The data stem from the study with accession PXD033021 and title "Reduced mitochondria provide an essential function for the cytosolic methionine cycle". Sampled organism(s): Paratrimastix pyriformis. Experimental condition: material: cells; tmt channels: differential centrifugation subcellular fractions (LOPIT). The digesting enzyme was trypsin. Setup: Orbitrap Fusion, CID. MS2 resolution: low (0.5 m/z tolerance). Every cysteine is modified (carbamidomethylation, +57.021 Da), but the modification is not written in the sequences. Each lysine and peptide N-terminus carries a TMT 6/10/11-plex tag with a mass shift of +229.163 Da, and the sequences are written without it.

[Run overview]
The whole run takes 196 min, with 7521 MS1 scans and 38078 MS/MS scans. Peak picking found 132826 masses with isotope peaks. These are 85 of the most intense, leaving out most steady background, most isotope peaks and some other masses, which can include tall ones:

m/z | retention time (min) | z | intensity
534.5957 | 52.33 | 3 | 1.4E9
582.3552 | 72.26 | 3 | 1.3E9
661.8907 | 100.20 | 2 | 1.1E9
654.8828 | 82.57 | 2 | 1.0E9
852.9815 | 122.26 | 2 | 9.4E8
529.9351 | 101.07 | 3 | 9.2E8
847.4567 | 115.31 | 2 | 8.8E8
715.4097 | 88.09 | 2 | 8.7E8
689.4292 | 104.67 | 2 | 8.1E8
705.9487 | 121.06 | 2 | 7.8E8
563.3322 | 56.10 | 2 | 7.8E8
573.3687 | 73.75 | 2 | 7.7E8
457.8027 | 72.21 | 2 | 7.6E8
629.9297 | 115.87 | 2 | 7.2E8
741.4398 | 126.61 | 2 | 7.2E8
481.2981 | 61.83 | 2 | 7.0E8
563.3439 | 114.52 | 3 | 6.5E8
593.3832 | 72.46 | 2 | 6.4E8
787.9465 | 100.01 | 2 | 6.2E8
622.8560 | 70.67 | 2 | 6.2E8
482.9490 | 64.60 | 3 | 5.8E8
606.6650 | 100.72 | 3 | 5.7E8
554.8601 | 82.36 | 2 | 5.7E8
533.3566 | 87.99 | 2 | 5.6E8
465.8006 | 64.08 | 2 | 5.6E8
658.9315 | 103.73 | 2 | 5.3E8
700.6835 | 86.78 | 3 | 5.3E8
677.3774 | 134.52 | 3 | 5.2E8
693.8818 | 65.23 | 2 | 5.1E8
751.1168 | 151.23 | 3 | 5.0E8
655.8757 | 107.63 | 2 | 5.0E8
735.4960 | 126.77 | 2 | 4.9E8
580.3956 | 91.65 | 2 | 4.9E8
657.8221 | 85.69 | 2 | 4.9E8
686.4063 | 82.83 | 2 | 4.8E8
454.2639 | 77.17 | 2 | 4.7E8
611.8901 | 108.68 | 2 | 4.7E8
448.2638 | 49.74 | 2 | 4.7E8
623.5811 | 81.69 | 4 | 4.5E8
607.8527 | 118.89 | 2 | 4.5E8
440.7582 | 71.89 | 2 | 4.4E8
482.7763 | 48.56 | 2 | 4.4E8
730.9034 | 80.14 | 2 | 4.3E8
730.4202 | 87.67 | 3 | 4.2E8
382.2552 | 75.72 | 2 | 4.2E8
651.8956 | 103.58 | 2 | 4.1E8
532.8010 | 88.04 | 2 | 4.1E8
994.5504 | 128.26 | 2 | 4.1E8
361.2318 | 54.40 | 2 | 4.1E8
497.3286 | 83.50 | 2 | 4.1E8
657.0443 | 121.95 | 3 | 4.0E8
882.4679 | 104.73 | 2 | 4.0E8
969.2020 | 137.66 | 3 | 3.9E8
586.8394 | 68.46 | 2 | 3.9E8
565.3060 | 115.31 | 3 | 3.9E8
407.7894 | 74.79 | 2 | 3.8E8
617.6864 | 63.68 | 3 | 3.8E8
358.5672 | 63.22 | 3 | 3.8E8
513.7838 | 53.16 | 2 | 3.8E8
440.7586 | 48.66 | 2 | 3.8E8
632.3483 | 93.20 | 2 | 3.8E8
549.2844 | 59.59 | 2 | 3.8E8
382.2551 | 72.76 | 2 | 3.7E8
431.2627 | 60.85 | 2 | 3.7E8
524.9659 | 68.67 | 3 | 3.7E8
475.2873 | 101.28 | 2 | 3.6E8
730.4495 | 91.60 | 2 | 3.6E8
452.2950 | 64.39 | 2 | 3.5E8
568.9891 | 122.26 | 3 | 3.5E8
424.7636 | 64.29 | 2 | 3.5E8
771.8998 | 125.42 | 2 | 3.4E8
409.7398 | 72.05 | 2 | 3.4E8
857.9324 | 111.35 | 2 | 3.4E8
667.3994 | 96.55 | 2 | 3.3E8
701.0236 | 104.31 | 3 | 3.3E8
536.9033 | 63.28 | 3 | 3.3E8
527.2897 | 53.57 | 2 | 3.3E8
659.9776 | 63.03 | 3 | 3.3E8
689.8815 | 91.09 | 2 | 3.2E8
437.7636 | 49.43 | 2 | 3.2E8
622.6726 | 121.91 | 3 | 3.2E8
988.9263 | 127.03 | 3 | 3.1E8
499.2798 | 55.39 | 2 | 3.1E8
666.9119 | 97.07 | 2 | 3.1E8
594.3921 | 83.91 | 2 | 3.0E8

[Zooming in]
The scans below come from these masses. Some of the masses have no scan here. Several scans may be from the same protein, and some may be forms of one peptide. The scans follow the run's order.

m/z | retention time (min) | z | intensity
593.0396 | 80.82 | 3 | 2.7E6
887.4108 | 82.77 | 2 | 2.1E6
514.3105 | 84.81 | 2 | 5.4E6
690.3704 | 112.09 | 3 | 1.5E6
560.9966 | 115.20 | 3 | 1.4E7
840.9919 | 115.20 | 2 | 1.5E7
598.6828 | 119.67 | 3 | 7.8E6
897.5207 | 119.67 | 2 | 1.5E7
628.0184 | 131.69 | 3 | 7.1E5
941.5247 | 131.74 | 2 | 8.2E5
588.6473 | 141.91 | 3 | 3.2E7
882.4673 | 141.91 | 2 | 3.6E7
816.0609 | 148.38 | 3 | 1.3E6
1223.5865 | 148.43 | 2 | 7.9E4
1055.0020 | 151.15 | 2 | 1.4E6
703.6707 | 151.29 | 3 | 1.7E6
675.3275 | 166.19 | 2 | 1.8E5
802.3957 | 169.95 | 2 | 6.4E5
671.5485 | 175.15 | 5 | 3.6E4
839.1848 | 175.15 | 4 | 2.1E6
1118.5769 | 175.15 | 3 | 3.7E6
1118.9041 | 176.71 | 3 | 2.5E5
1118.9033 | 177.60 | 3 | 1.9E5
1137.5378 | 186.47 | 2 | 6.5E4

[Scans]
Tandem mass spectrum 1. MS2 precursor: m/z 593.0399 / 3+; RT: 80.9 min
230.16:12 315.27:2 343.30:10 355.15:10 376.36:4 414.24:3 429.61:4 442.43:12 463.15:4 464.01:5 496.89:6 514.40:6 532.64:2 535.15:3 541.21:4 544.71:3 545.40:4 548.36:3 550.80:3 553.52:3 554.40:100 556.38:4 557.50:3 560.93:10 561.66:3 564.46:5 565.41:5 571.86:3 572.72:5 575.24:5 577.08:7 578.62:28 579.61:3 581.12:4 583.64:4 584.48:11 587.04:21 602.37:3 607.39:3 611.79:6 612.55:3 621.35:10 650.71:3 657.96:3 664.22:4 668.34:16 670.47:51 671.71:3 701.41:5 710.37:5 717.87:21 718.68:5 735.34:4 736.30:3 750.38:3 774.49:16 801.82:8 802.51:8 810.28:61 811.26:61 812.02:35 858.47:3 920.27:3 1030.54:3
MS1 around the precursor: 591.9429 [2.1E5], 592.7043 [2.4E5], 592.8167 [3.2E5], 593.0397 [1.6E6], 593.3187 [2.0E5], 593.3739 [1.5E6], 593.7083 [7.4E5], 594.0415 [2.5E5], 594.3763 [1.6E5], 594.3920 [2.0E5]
Potential peptides:
1. LVLDKEGTSK, 99%
Fragment matches:
554.40,y6^2
670.47,b4
578.62,b6^2
717.87,y9^2
587.04,precursor-H2O^3
668.34,y8^2
442.43,b2
621.35,y4
343.30,b1
514.40,b5^2
564.46,y3
701.41,b9^2
376.36,y1
750.38,y5
657.96,b8^2
607.39,b7^2
315.27,a1

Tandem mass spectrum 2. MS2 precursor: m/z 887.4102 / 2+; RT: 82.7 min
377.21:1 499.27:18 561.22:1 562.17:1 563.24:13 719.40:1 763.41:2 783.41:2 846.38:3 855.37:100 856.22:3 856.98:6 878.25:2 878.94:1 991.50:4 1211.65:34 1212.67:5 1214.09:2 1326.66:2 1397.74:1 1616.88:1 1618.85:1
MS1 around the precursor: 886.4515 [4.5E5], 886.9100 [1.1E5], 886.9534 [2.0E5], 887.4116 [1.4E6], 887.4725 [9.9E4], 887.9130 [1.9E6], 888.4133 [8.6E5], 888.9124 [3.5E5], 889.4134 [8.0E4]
Potential peptides:
1. M(+15.99)AN(+0.98)GYPMPSSYGPR, 90%
Fragment matches:
1211.65,y11
563.24,b3
1212.67,y11 13C
991.50,y9
878.25,precursor-H2O^2
1326.66,y12
783.41,b5
763.41,y7
377.21,b1

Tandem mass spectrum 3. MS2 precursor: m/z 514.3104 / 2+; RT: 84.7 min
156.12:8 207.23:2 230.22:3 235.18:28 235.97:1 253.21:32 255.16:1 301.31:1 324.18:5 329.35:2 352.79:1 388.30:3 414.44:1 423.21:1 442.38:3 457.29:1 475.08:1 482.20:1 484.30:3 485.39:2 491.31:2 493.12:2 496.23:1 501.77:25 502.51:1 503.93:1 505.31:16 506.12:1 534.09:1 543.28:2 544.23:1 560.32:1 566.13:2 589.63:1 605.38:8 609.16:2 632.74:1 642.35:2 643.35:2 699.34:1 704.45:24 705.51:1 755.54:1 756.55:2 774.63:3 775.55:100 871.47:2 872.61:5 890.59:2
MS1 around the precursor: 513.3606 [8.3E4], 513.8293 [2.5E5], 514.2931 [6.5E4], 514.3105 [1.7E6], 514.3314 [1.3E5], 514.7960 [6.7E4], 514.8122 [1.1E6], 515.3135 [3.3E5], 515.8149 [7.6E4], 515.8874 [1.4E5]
Potential peptides:
1. VLYVAPH, 99%
Fragment matches:
775.55,b5
253.21,y2
235.18,y2-H2O
704.45,b4
505.31,precursor-H2O^2
605.38,b3
156.12,y1
872.61,b6
324.18,y3
442.38,b2
705.51,b4 13C

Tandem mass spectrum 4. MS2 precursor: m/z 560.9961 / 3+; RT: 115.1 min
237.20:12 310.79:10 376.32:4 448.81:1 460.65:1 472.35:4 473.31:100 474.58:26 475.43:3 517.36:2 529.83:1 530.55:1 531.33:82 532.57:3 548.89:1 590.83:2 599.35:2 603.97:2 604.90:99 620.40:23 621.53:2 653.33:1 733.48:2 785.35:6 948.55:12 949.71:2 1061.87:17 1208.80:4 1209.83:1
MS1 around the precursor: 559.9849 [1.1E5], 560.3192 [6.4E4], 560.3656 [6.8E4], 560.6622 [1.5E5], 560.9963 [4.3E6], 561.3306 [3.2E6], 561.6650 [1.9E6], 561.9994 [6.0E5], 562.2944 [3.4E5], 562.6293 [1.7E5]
Potential peptides:
1. QQIGEYLFPK, 99%
Fragment matches:
473.31,y2
604.90,b8^2
531.33,b7^2
474.58,b6^2
620.40,y3
948.55,b6
237.20,y2^2
310.79,y3^2
785.35,b5
376.32,y1
1208.80,b8
621.53,y3 13C
949.71,b6 13C
733.48,y4
599.35,b3
1209.83,b8 13C

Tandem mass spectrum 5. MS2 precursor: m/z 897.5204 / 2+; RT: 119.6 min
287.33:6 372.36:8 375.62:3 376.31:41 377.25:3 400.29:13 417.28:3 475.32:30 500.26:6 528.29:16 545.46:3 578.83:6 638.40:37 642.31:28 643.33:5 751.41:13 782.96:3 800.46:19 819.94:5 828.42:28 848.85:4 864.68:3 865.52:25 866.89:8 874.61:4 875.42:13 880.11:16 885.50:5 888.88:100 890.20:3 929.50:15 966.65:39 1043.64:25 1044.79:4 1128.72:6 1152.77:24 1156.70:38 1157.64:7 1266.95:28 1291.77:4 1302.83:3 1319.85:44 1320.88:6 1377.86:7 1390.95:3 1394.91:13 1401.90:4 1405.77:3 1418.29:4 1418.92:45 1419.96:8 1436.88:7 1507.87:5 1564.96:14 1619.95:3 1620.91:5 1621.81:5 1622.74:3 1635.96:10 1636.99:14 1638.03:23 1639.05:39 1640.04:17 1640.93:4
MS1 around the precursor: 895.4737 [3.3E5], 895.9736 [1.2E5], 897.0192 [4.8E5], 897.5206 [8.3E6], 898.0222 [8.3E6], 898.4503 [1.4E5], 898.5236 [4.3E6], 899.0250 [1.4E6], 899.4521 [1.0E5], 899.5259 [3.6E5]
Potential peptides:
1. GLQNWTNLYVK, 99%
Fragment matches:
888.88,precursor-H2O^2
1418.92,b10
1319.85,b9
376.31,y1
966.65,y6
1156.70,b8
638.40,y3
475.32,y2
828.42,b5
642.31,b4
1266.95,y8
865.52,y5
1043.64,b7
1152.77,y7
800.46,a5
528.29,b3
929.50,b6
751.41,y4
1394.91,y9
400.29,b2
1419.96,b10 13C
372.36,a2
1157.64,b8 13C
1377.86,y9-NH3
1128.72,a8
287.33,b1
500.26,a3
1320.88,b9 13C
643.33,b4 13C
1507.87,y10
1291.77,a9
1401.90,b10-NH3
1044.79,b7 13C
1302.83,b9-NH3
377.25,y1 13C

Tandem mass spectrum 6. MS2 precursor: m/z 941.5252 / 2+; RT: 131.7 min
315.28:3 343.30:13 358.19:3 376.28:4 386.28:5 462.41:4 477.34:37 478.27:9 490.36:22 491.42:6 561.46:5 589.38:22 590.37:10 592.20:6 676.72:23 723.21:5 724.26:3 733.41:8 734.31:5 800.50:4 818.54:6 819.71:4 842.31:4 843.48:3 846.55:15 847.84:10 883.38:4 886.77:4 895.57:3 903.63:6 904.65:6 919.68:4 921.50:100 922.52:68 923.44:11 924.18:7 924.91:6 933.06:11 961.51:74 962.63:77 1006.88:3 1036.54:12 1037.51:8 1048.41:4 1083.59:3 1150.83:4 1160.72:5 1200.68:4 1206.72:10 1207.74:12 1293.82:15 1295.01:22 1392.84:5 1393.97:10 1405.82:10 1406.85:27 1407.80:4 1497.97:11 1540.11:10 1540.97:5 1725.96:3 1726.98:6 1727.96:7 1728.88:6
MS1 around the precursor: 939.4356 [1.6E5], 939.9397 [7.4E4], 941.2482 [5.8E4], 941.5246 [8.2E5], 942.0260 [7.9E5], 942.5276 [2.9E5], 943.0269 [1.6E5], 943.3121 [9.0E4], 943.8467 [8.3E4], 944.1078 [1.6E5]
Potential peptides:
1. LFVSGLDPTMDTK, 99%
Fragment matches:
921.50,y6
961.51,b7
922.52,y6 13C
477.34,y2
676.72,b4
490.36,b2
589.38,b3
846.55,b6
1293.82,y10
343.30,b1
1036.54,y7
1405.82,b11
1540.11,y12
590.37,b3 13C
1206.72,y9
478.27,y2 13C
733.41,b5
1037.51,y7 13C
592.20,y3
903.63,y6-H2O
491.42,b2 13C
818.54,a6
1540.97,y12 13C
1392.84,y11
734.31,b5 13C
561.46,a3
376.28,y1
462.41,a2
358.19,y1-H2O
315.28,a1

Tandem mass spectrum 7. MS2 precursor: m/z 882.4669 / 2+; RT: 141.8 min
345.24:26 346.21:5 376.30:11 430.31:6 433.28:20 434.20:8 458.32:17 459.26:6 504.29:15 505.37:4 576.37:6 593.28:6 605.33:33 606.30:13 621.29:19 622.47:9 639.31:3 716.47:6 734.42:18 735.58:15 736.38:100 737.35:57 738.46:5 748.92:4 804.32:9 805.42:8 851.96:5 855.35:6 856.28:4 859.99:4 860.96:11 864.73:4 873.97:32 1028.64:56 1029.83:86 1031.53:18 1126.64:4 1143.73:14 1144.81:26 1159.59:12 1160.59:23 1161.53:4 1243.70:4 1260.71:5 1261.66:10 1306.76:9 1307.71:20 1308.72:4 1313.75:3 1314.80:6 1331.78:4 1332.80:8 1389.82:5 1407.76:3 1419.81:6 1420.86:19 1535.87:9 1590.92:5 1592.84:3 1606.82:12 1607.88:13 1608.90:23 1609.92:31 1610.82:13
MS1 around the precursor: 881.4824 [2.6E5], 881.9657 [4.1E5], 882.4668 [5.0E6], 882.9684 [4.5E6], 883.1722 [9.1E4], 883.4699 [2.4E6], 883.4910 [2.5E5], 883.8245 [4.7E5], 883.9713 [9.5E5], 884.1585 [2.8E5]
Potential peptides:
1. DLYDFFETAGK, 99%
Fragment matches:
736.38,b4
737.35,b4 13C
1028.64,y7
605.33,y4
345.24,b1
433.28,y2
621.29,b3
734.42,y5
458.32,b2
504.29,y3
1143.73,y8
606.30,y4 13C
1159.59,b7
376.30,y1
622.47,b3 13C
1306.76,y9
1419.81,y10
430.31,a2
593.28,a3
459.26,b2 13C
716.47,y5-H2O
1260.71,b8
1126.64,y8-NH3
1331.78,b9
505.37,y3 13C
1313.75,b9-H2O

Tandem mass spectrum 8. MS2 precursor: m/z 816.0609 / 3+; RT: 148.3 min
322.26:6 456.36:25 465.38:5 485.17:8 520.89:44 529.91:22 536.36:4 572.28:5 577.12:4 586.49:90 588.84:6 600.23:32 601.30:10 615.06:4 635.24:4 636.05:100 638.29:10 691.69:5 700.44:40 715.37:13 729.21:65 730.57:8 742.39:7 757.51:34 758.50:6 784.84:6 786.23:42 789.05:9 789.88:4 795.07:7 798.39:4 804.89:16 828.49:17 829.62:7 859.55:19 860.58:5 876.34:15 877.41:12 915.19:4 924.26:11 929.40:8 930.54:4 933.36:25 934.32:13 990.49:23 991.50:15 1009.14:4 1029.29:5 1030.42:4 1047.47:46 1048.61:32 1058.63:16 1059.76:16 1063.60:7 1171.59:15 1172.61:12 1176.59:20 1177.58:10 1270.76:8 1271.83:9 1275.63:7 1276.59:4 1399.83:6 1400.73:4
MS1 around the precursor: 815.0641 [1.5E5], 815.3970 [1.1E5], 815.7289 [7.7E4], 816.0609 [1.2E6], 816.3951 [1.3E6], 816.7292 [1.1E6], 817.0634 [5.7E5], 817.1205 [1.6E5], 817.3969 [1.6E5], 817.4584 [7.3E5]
Potential peptides:
1. EVDAALTEIVEGGGFEDYM(+15.99)R, 99%
Fragment matches:
636.05,b10^2
586.49,b9^2
729.21,y5
1047.47,y9
786.23,b14^2
700.44,b11^2
757.51,b13^2
600.23,y4
1048.61,y9 13C
933.36,y7
990.49,y8
529.91,b8^2
1176.59,y10
859.55,b15^2
828.49,b6
1058.63,b8
876.34,y6
1171.59,b9
991.50,y8 13C
715.37,b5
934.32,y7 13C
1172.61,b9 13C
924.26,b16^2
601.30,y4 13C
1177.58,y10 13C
638.29,y11^2
929.40,b7 or y17-NH3^2
485.17,y3
1270.76,b10
829.62,b6 13C
1275.63,y11
322.26,y2
588.84,y10^2
1399.83,b11
1276.59,y11 13C
1400.73,b11 13C

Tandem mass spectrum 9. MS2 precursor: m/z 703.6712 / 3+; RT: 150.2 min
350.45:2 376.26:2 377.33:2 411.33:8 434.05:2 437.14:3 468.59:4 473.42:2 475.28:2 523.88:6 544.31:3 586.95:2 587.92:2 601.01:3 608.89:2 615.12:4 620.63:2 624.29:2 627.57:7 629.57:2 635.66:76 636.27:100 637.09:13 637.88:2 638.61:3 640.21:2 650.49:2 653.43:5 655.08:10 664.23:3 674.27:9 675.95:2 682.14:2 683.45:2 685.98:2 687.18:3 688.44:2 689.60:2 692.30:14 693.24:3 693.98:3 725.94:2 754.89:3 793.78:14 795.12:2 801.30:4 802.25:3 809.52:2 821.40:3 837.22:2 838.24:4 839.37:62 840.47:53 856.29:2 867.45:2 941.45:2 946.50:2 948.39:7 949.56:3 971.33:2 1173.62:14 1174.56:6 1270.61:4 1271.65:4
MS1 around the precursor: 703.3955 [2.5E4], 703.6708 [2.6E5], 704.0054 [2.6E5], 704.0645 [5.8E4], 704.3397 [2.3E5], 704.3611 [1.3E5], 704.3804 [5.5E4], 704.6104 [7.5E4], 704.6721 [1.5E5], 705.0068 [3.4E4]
Potential peptides:
1. FPMSFPPQFNYSMMR, 99%
Fragment matches:
636.27,y10^2
839.37,b5
692.30,b4
793.78,b11^2
1173.62,y9
655.08,b9^2
674.27,b4-H2O
411.33,b5-H2O^2
948.39,y7
1174.56,y9 13C
1270.61,y10
1271.65,y10 13C
801.30,y6
687.18,y5
437.14,y3
949.56,y7 13C
821.40,b5-H2O
693.24,b4 13C
377.33,b1

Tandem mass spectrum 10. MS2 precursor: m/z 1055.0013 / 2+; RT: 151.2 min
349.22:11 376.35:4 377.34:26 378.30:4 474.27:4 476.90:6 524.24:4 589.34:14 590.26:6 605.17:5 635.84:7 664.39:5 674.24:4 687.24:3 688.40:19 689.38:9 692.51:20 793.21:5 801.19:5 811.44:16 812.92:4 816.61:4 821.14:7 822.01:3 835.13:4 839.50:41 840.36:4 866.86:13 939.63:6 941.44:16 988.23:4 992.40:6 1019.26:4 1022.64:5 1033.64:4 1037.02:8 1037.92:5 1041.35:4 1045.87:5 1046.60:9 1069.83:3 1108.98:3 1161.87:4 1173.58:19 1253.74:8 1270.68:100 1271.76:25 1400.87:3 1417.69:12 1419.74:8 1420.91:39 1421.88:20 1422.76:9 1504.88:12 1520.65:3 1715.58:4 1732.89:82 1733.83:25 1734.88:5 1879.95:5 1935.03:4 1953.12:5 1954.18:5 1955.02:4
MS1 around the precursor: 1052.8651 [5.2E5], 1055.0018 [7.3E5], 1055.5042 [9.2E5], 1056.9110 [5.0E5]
Same neutral mass as scan 9, at another charge. Recurring here: that scan's b1, b4, b5, y5, y9, y10 and y10^2.
Potential peptides:
1. FPMSFPPQFNYSMMR, 99%
Fragment matches:
1270.68,y10
1732.89,y14
839.50,b5
377.34,b1
1271.76,y10 13C
1733.83,y14 13C
692.51,b4
1173.58,y9
811.44,a5
866.86,y14^2
1504.88,y12
1417.69,y11
349.22,a1
635.84,y10^2
664.39,a4
1161.87,b8
1033.64,b7
474.27,b2
840.36,b5 13C
1935.03,b14
524.24,y4
378.30,b1 13C
687.24,y5

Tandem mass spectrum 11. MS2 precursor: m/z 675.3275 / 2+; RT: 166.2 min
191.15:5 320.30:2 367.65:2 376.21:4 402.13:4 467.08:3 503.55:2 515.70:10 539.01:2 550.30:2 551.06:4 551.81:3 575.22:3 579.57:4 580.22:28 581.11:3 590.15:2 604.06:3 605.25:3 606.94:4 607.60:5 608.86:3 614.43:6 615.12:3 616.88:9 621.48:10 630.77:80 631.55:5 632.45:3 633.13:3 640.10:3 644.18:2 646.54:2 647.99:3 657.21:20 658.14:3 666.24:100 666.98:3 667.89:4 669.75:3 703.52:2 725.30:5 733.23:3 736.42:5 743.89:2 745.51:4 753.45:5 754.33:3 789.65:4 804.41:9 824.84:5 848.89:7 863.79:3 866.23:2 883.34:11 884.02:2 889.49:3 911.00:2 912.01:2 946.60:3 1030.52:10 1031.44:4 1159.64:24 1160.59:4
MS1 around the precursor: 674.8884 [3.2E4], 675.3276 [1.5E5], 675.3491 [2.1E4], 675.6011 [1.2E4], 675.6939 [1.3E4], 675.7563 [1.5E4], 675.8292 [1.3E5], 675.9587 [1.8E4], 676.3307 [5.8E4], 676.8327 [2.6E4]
Against scan 7, this peptide measures about 414.28 Da lighter. Recurring here: that scan's b3, b4 and b7. Moved by the same mass: that scan's y4 to 191.15 (y2 here), y5 to 320.30 (y3 here), y7 to 614.43 (y5 here).
Potential peptides:
1. DLYDFFETA, 99%
Fragment matches:
666.24,precursor-H2O^2
1159.64,b7
883.34,b5
621.48,b3
1030.52,b6
614.43,y5
191.15,y2
736.42,b4
1031.44,b6 13C
1160.59,b7 13C
320.30,y3

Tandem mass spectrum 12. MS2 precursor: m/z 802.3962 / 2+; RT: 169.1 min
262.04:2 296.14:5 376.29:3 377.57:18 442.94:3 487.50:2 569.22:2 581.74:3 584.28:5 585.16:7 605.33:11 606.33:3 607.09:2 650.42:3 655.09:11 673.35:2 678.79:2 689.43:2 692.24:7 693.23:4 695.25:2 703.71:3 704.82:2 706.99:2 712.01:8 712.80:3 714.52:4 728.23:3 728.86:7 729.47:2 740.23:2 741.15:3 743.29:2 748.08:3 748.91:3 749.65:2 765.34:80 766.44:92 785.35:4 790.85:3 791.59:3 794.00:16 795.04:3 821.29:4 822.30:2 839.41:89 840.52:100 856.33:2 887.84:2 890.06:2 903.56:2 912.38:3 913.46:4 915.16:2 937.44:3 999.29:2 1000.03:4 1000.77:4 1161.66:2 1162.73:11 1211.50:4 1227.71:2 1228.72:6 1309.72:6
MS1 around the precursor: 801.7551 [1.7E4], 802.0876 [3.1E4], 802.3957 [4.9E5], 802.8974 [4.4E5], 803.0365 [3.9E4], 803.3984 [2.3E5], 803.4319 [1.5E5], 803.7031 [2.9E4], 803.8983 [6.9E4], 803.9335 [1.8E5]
Compared with scan 10, this peptide measures about 505.21 Da lighter. Recurring here: scan 10's b4, b5 and b8. Moved by the same mass: scan 10's y10 to 765.34 (y6 here), y11 to 912.38 (y7 here).
Potential peptides:
1. FPMSFPPQFNY, 99%
Fragment matches:
839.41,b5
765.34,y6
605.33,b3
692.24,b4
296.14,y2
912.38,y7
606.33,b3 13C
1161.66,b8

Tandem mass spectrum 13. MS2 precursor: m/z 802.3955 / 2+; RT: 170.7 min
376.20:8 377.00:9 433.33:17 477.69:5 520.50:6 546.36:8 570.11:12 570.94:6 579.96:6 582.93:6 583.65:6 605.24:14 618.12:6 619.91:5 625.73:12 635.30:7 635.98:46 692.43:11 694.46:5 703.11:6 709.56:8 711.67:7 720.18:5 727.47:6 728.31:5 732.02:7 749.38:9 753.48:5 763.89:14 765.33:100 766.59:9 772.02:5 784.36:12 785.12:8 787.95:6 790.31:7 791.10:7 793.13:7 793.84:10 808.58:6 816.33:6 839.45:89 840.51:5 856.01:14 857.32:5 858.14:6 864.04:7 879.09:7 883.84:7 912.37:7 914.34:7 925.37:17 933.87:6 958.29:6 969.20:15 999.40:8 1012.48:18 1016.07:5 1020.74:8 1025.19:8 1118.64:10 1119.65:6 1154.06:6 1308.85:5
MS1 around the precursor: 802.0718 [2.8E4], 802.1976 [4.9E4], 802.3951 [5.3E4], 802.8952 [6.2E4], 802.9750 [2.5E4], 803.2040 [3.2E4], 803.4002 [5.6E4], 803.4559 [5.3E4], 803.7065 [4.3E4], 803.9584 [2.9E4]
Same precursor as scan 12, but 2 min later. Recurring here: that scan's b3, b4, b5, y6 and y7.
Potential peptides:
1. FPMSFPPQFNY, 98%
Fragment matches:
765.33,y6
839.45,b5
605.24,b3
692.43,b4
377.00,b1
999.40,y8
912.37,y7
840.51,b5 13C

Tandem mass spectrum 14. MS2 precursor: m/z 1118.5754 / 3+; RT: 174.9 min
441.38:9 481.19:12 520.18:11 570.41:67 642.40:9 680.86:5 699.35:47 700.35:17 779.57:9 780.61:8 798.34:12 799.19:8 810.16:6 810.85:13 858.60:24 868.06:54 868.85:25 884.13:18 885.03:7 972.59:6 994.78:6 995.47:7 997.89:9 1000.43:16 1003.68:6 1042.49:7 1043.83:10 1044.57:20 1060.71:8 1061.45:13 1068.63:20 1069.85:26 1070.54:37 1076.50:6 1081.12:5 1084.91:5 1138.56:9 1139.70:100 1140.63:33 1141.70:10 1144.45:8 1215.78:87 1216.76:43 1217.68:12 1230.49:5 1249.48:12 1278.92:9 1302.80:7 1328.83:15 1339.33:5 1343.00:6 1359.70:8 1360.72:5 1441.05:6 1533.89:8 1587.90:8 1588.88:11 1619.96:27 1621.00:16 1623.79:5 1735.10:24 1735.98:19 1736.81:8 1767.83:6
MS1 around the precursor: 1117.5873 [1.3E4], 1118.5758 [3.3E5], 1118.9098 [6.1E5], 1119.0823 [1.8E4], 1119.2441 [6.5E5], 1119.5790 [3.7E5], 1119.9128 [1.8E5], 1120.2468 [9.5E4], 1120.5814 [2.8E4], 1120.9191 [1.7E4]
Potential peptides:
1. FPQQQPLFPFQFPYGYPPFVGPQQNR, 99%
Fragment matches:
1139.70,y10
1215.78,b8
570.41,y10^2
868.06,b12^2
699.35,y6
1216.76,b8 13C
1140.63,y10 13C
1619.96,y14
1735.10,b12
858.60,b5
1068.63,b7
1735.98,b12 13C
884.13,y15^2
700.35,y6 13C
1621.00,y14 13C
810.85,y14^2
798.34,y7
642.40,y5
1278.92,b19^2
1359.70,y12
799.19,y7 13C
1587.90,b11
1042.49,y9
1302.80,y11
1441.05,y24^2
1360.72,y12 13C

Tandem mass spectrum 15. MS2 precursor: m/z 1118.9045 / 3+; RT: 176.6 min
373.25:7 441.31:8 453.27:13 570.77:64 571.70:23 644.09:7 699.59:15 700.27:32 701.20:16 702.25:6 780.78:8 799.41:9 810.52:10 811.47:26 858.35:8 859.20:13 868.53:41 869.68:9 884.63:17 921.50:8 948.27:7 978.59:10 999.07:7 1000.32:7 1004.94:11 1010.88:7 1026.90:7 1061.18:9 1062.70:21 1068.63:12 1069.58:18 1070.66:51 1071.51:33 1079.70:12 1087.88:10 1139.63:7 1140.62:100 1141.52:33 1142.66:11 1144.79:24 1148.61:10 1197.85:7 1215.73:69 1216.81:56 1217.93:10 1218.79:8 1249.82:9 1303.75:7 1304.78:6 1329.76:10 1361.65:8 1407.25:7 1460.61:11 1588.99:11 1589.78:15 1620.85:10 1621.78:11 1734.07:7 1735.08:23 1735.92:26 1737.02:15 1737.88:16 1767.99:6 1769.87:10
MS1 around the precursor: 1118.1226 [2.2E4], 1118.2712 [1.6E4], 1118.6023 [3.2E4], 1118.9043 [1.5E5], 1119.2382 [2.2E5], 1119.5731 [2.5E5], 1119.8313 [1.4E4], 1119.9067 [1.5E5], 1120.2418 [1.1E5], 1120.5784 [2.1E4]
Potential peptides:
1. FPQQQPLFPFQFPYGYPPFVGPQ(+0.98)QNR, 30%
2. FPQQQPLFPFQFPYGYPPFVGPQQN(+0.98)R, 30%
3. FPQQQPLFPFQFPYGYPPFVGPQQ(+0.98)NR, 25%
Fragment matches (first sequence):
1140.62,y10
1215.73,b8
570.77,y10^2
1216.81,b8 13C
1070.66,y18^2
1141.52,y10 13C
700.27,y6
1735.92,b12 13C
1735.08,b12
884.63,y15^2
701.20,y6 13C
1068.63,b7
1621.78,y14 13C
1620.85,y14
799.41,y7
858.35,b5
1026.90,b15^2
1197.85,b8-H2O
1303.75,y11
1304.78,y11 13C
1767.99,y15

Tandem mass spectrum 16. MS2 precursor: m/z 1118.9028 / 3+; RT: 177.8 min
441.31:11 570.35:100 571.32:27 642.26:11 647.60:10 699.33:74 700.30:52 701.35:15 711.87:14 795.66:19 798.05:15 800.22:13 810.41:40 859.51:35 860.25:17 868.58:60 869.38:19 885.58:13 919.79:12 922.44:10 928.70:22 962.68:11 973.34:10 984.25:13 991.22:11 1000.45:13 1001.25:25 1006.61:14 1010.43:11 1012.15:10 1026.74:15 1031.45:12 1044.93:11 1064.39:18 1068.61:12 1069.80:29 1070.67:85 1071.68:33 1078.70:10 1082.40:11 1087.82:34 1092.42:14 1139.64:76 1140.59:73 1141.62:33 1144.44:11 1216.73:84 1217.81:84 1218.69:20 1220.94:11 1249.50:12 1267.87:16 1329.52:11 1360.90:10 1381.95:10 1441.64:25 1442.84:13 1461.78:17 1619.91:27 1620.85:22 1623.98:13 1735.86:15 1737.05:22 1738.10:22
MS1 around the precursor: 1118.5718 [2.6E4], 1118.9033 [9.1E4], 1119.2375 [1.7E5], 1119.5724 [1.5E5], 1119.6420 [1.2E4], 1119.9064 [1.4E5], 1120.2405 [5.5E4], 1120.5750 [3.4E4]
Potential peptides:
1. FPQQQ(+0.98)PLFPFQFPYGYPPFVGPQQNR, 30%
2. FPQQ(+0.98)QPLFPFQFPYGYPPFVGPQQNR, 25%
3. FPQ(+0.98)QQPLFPFQFPYGYPPFVGPQQNR, 25%
4. FPQQQPLFPFQ(+0.98)FPYGYPPFVGPQQNR, 5%
5. other, 15%
Fragment matches (first sequence):
570.35,y10^2
1216.73,b8
1139.64,y10
699.33,y6
868.58,b12^2
810.41,y14^2
859.51,b5
1619.91,y14
1441.64,y24^2
1620.85,y14 13C
1735.86,b12
642.26,y5

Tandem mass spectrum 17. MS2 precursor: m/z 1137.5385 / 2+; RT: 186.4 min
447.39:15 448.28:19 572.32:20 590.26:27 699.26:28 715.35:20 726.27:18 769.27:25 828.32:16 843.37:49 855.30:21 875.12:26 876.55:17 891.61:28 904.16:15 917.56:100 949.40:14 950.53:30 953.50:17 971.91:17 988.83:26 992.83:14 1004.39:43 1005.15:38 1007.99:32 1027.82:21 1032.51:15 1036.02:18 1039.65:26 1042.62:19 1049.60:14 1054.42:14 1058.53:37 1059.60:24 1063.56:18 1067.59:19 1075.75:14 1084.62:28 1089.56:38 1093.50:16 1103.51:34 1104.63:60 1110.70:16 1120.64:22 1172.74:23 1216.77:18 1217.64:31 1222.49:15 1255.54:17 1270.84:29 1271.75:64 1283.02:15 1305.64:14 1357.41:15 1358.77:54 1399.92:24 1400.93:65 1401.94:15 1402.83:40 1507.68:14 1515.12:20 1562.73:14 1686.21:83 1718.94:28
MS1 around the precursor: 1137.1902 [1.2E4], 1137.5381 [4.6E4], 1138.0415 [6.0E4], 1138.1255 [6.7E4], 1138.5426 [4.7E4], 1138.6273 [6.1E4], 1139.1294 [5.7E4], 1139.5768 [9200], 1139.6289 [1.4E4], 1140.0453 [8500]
Potential peptides:
1. EVDAALTEIVEGGGFEDYM, 50%
2. other, 50%
Fragment matches:
1004.39,y9
1058.53,b8
1103.51,y10
1270.84,b10
875.12,y8
1399.92,b11
1059.60,b8 13C
715.35,b5
1216.77,y11
828.32,b6

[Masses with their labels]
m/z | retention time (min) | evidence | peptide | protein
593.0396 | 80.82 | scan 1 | LVLDKEGTSK | Polyadenylate-binding protein (A0ABQ8UML7)
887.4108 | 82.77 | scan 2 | M(+15.99)AN(+0.98)GYPMPSSYGPR | Polyadenylate-binding protein (A0ABQ8UML7)
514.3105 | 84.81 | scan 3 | VLYVAPH | Polyadenylate-binding protein (A0ABQ8UML7)
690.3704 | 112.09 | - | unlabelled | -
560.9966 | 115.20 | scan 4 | QQIGEYLFPK | Polyadenylate-binding protein (A0ABQ8UML7)
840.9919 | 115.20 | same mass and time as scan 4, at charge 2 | QQIGEYLFPK | Polyadenylate-binding protein (A0ABQ8UML7)
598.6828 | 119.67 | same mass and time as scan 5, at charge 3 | GLQNWTNLYVK | Polyadenylate-binding protein (A0ABQ8UML7)
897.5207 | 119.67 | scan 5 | GLQNWTNLYVK | Polyadenylate-binding protein (A0ABQ8UML7)
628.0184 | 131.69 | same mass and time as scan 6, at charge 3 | LFVSGLDPTMDTK | Polyadenylate-binding protein (A0ABQ8UML7)
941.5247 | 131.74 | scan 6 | LFVSGLDPTMDTK | Polyadenylate-binding protein (A0ABQ8UML7)
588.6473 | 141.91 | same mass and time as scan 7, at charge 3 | DLYDFFETAGK | Polyadenylate-binding protein (A0ABQ8UML7)
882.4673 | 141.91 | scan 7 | DLYDFFETAGK | Polyadenylate-binding protein (A0ABQ8UML7)
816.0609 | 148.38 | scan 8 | EVDAALTEIVEGGGFEDYM(+15.99)R | Proteasome subunit alpha type-6-B (A0ABQ8UIP3)
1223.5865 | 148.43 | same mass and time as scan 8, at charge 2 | EVDAALTEIVEGGGFEDYM(+15.99)R | Proteasome subunit alpha type-6-B (A0ABQ8UIP3)
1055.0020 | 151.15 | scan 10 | FPMSFPPQFNYSMMR | Polyadenylate-binding protein (A0ABQ8UML7)
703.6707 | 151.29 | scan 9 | FPMSFPPQFNYSMMR | Polyadenylate-binding protein (A0ABQ8UML7)
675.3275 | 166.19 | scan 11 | DLYDFFETA | Polyadenylate-binding protein (A0ABQ8UML7)
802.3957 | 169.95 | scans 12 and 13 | FPMSFPPQFNY | Polyadenylate-binding protein (A0ABQ8UML7)
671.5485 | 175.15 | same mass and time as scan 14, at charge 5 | FPQQQPLFPFQFPYGYPPFVGPQQNR | Polyadenylate-binding protein (A0ABQ8UML7)
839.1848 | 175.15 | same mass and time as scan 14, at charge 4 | FPQQQPLFPFQFPYGYPPFVGPQQNR | Polyadenylate-binding protein (A0ABQ8UML7)
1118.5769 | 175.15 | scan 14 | FPQQQPLFPFQFPYGYPPFVGPQQNR | Polyadenylate-binding protein (A0ABQ8UML7)
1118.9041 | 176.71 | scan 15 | FPQQQPLFPFQFPYGYPPFVGPQ(+0.98)QNR (site uncertain) | Polyadenylate-binding protein (A0ABQ8UML7)
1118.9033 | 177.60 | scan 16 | FPQQQ(+0.98)PLFPFQFPYGYPPFVGPQQNR (site uncertain) | Polyadenylate-binding protein (A0ABQ8UML7)
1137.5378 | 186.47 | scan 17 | EVDAALTEIVEGGGFEDYM (only a guess) | Proteasome subunit alpha type-6-B (A0ABQ8UIP3), if the peptide is right

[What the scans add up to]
- Scans 1, 2, 3, 4, 5, 6, 7, 9, 10, 11, 12, 13, 14, 15 and 16: 11 peptides of Polyadenylate-binding protein (PAPYR_3454, A0ABQ8UML7). These scans cover residues 552-562, 627-639, 656-665, 708-718, 877-883, 901-929, 935-960 and 1040-1049 of its 1102 residues.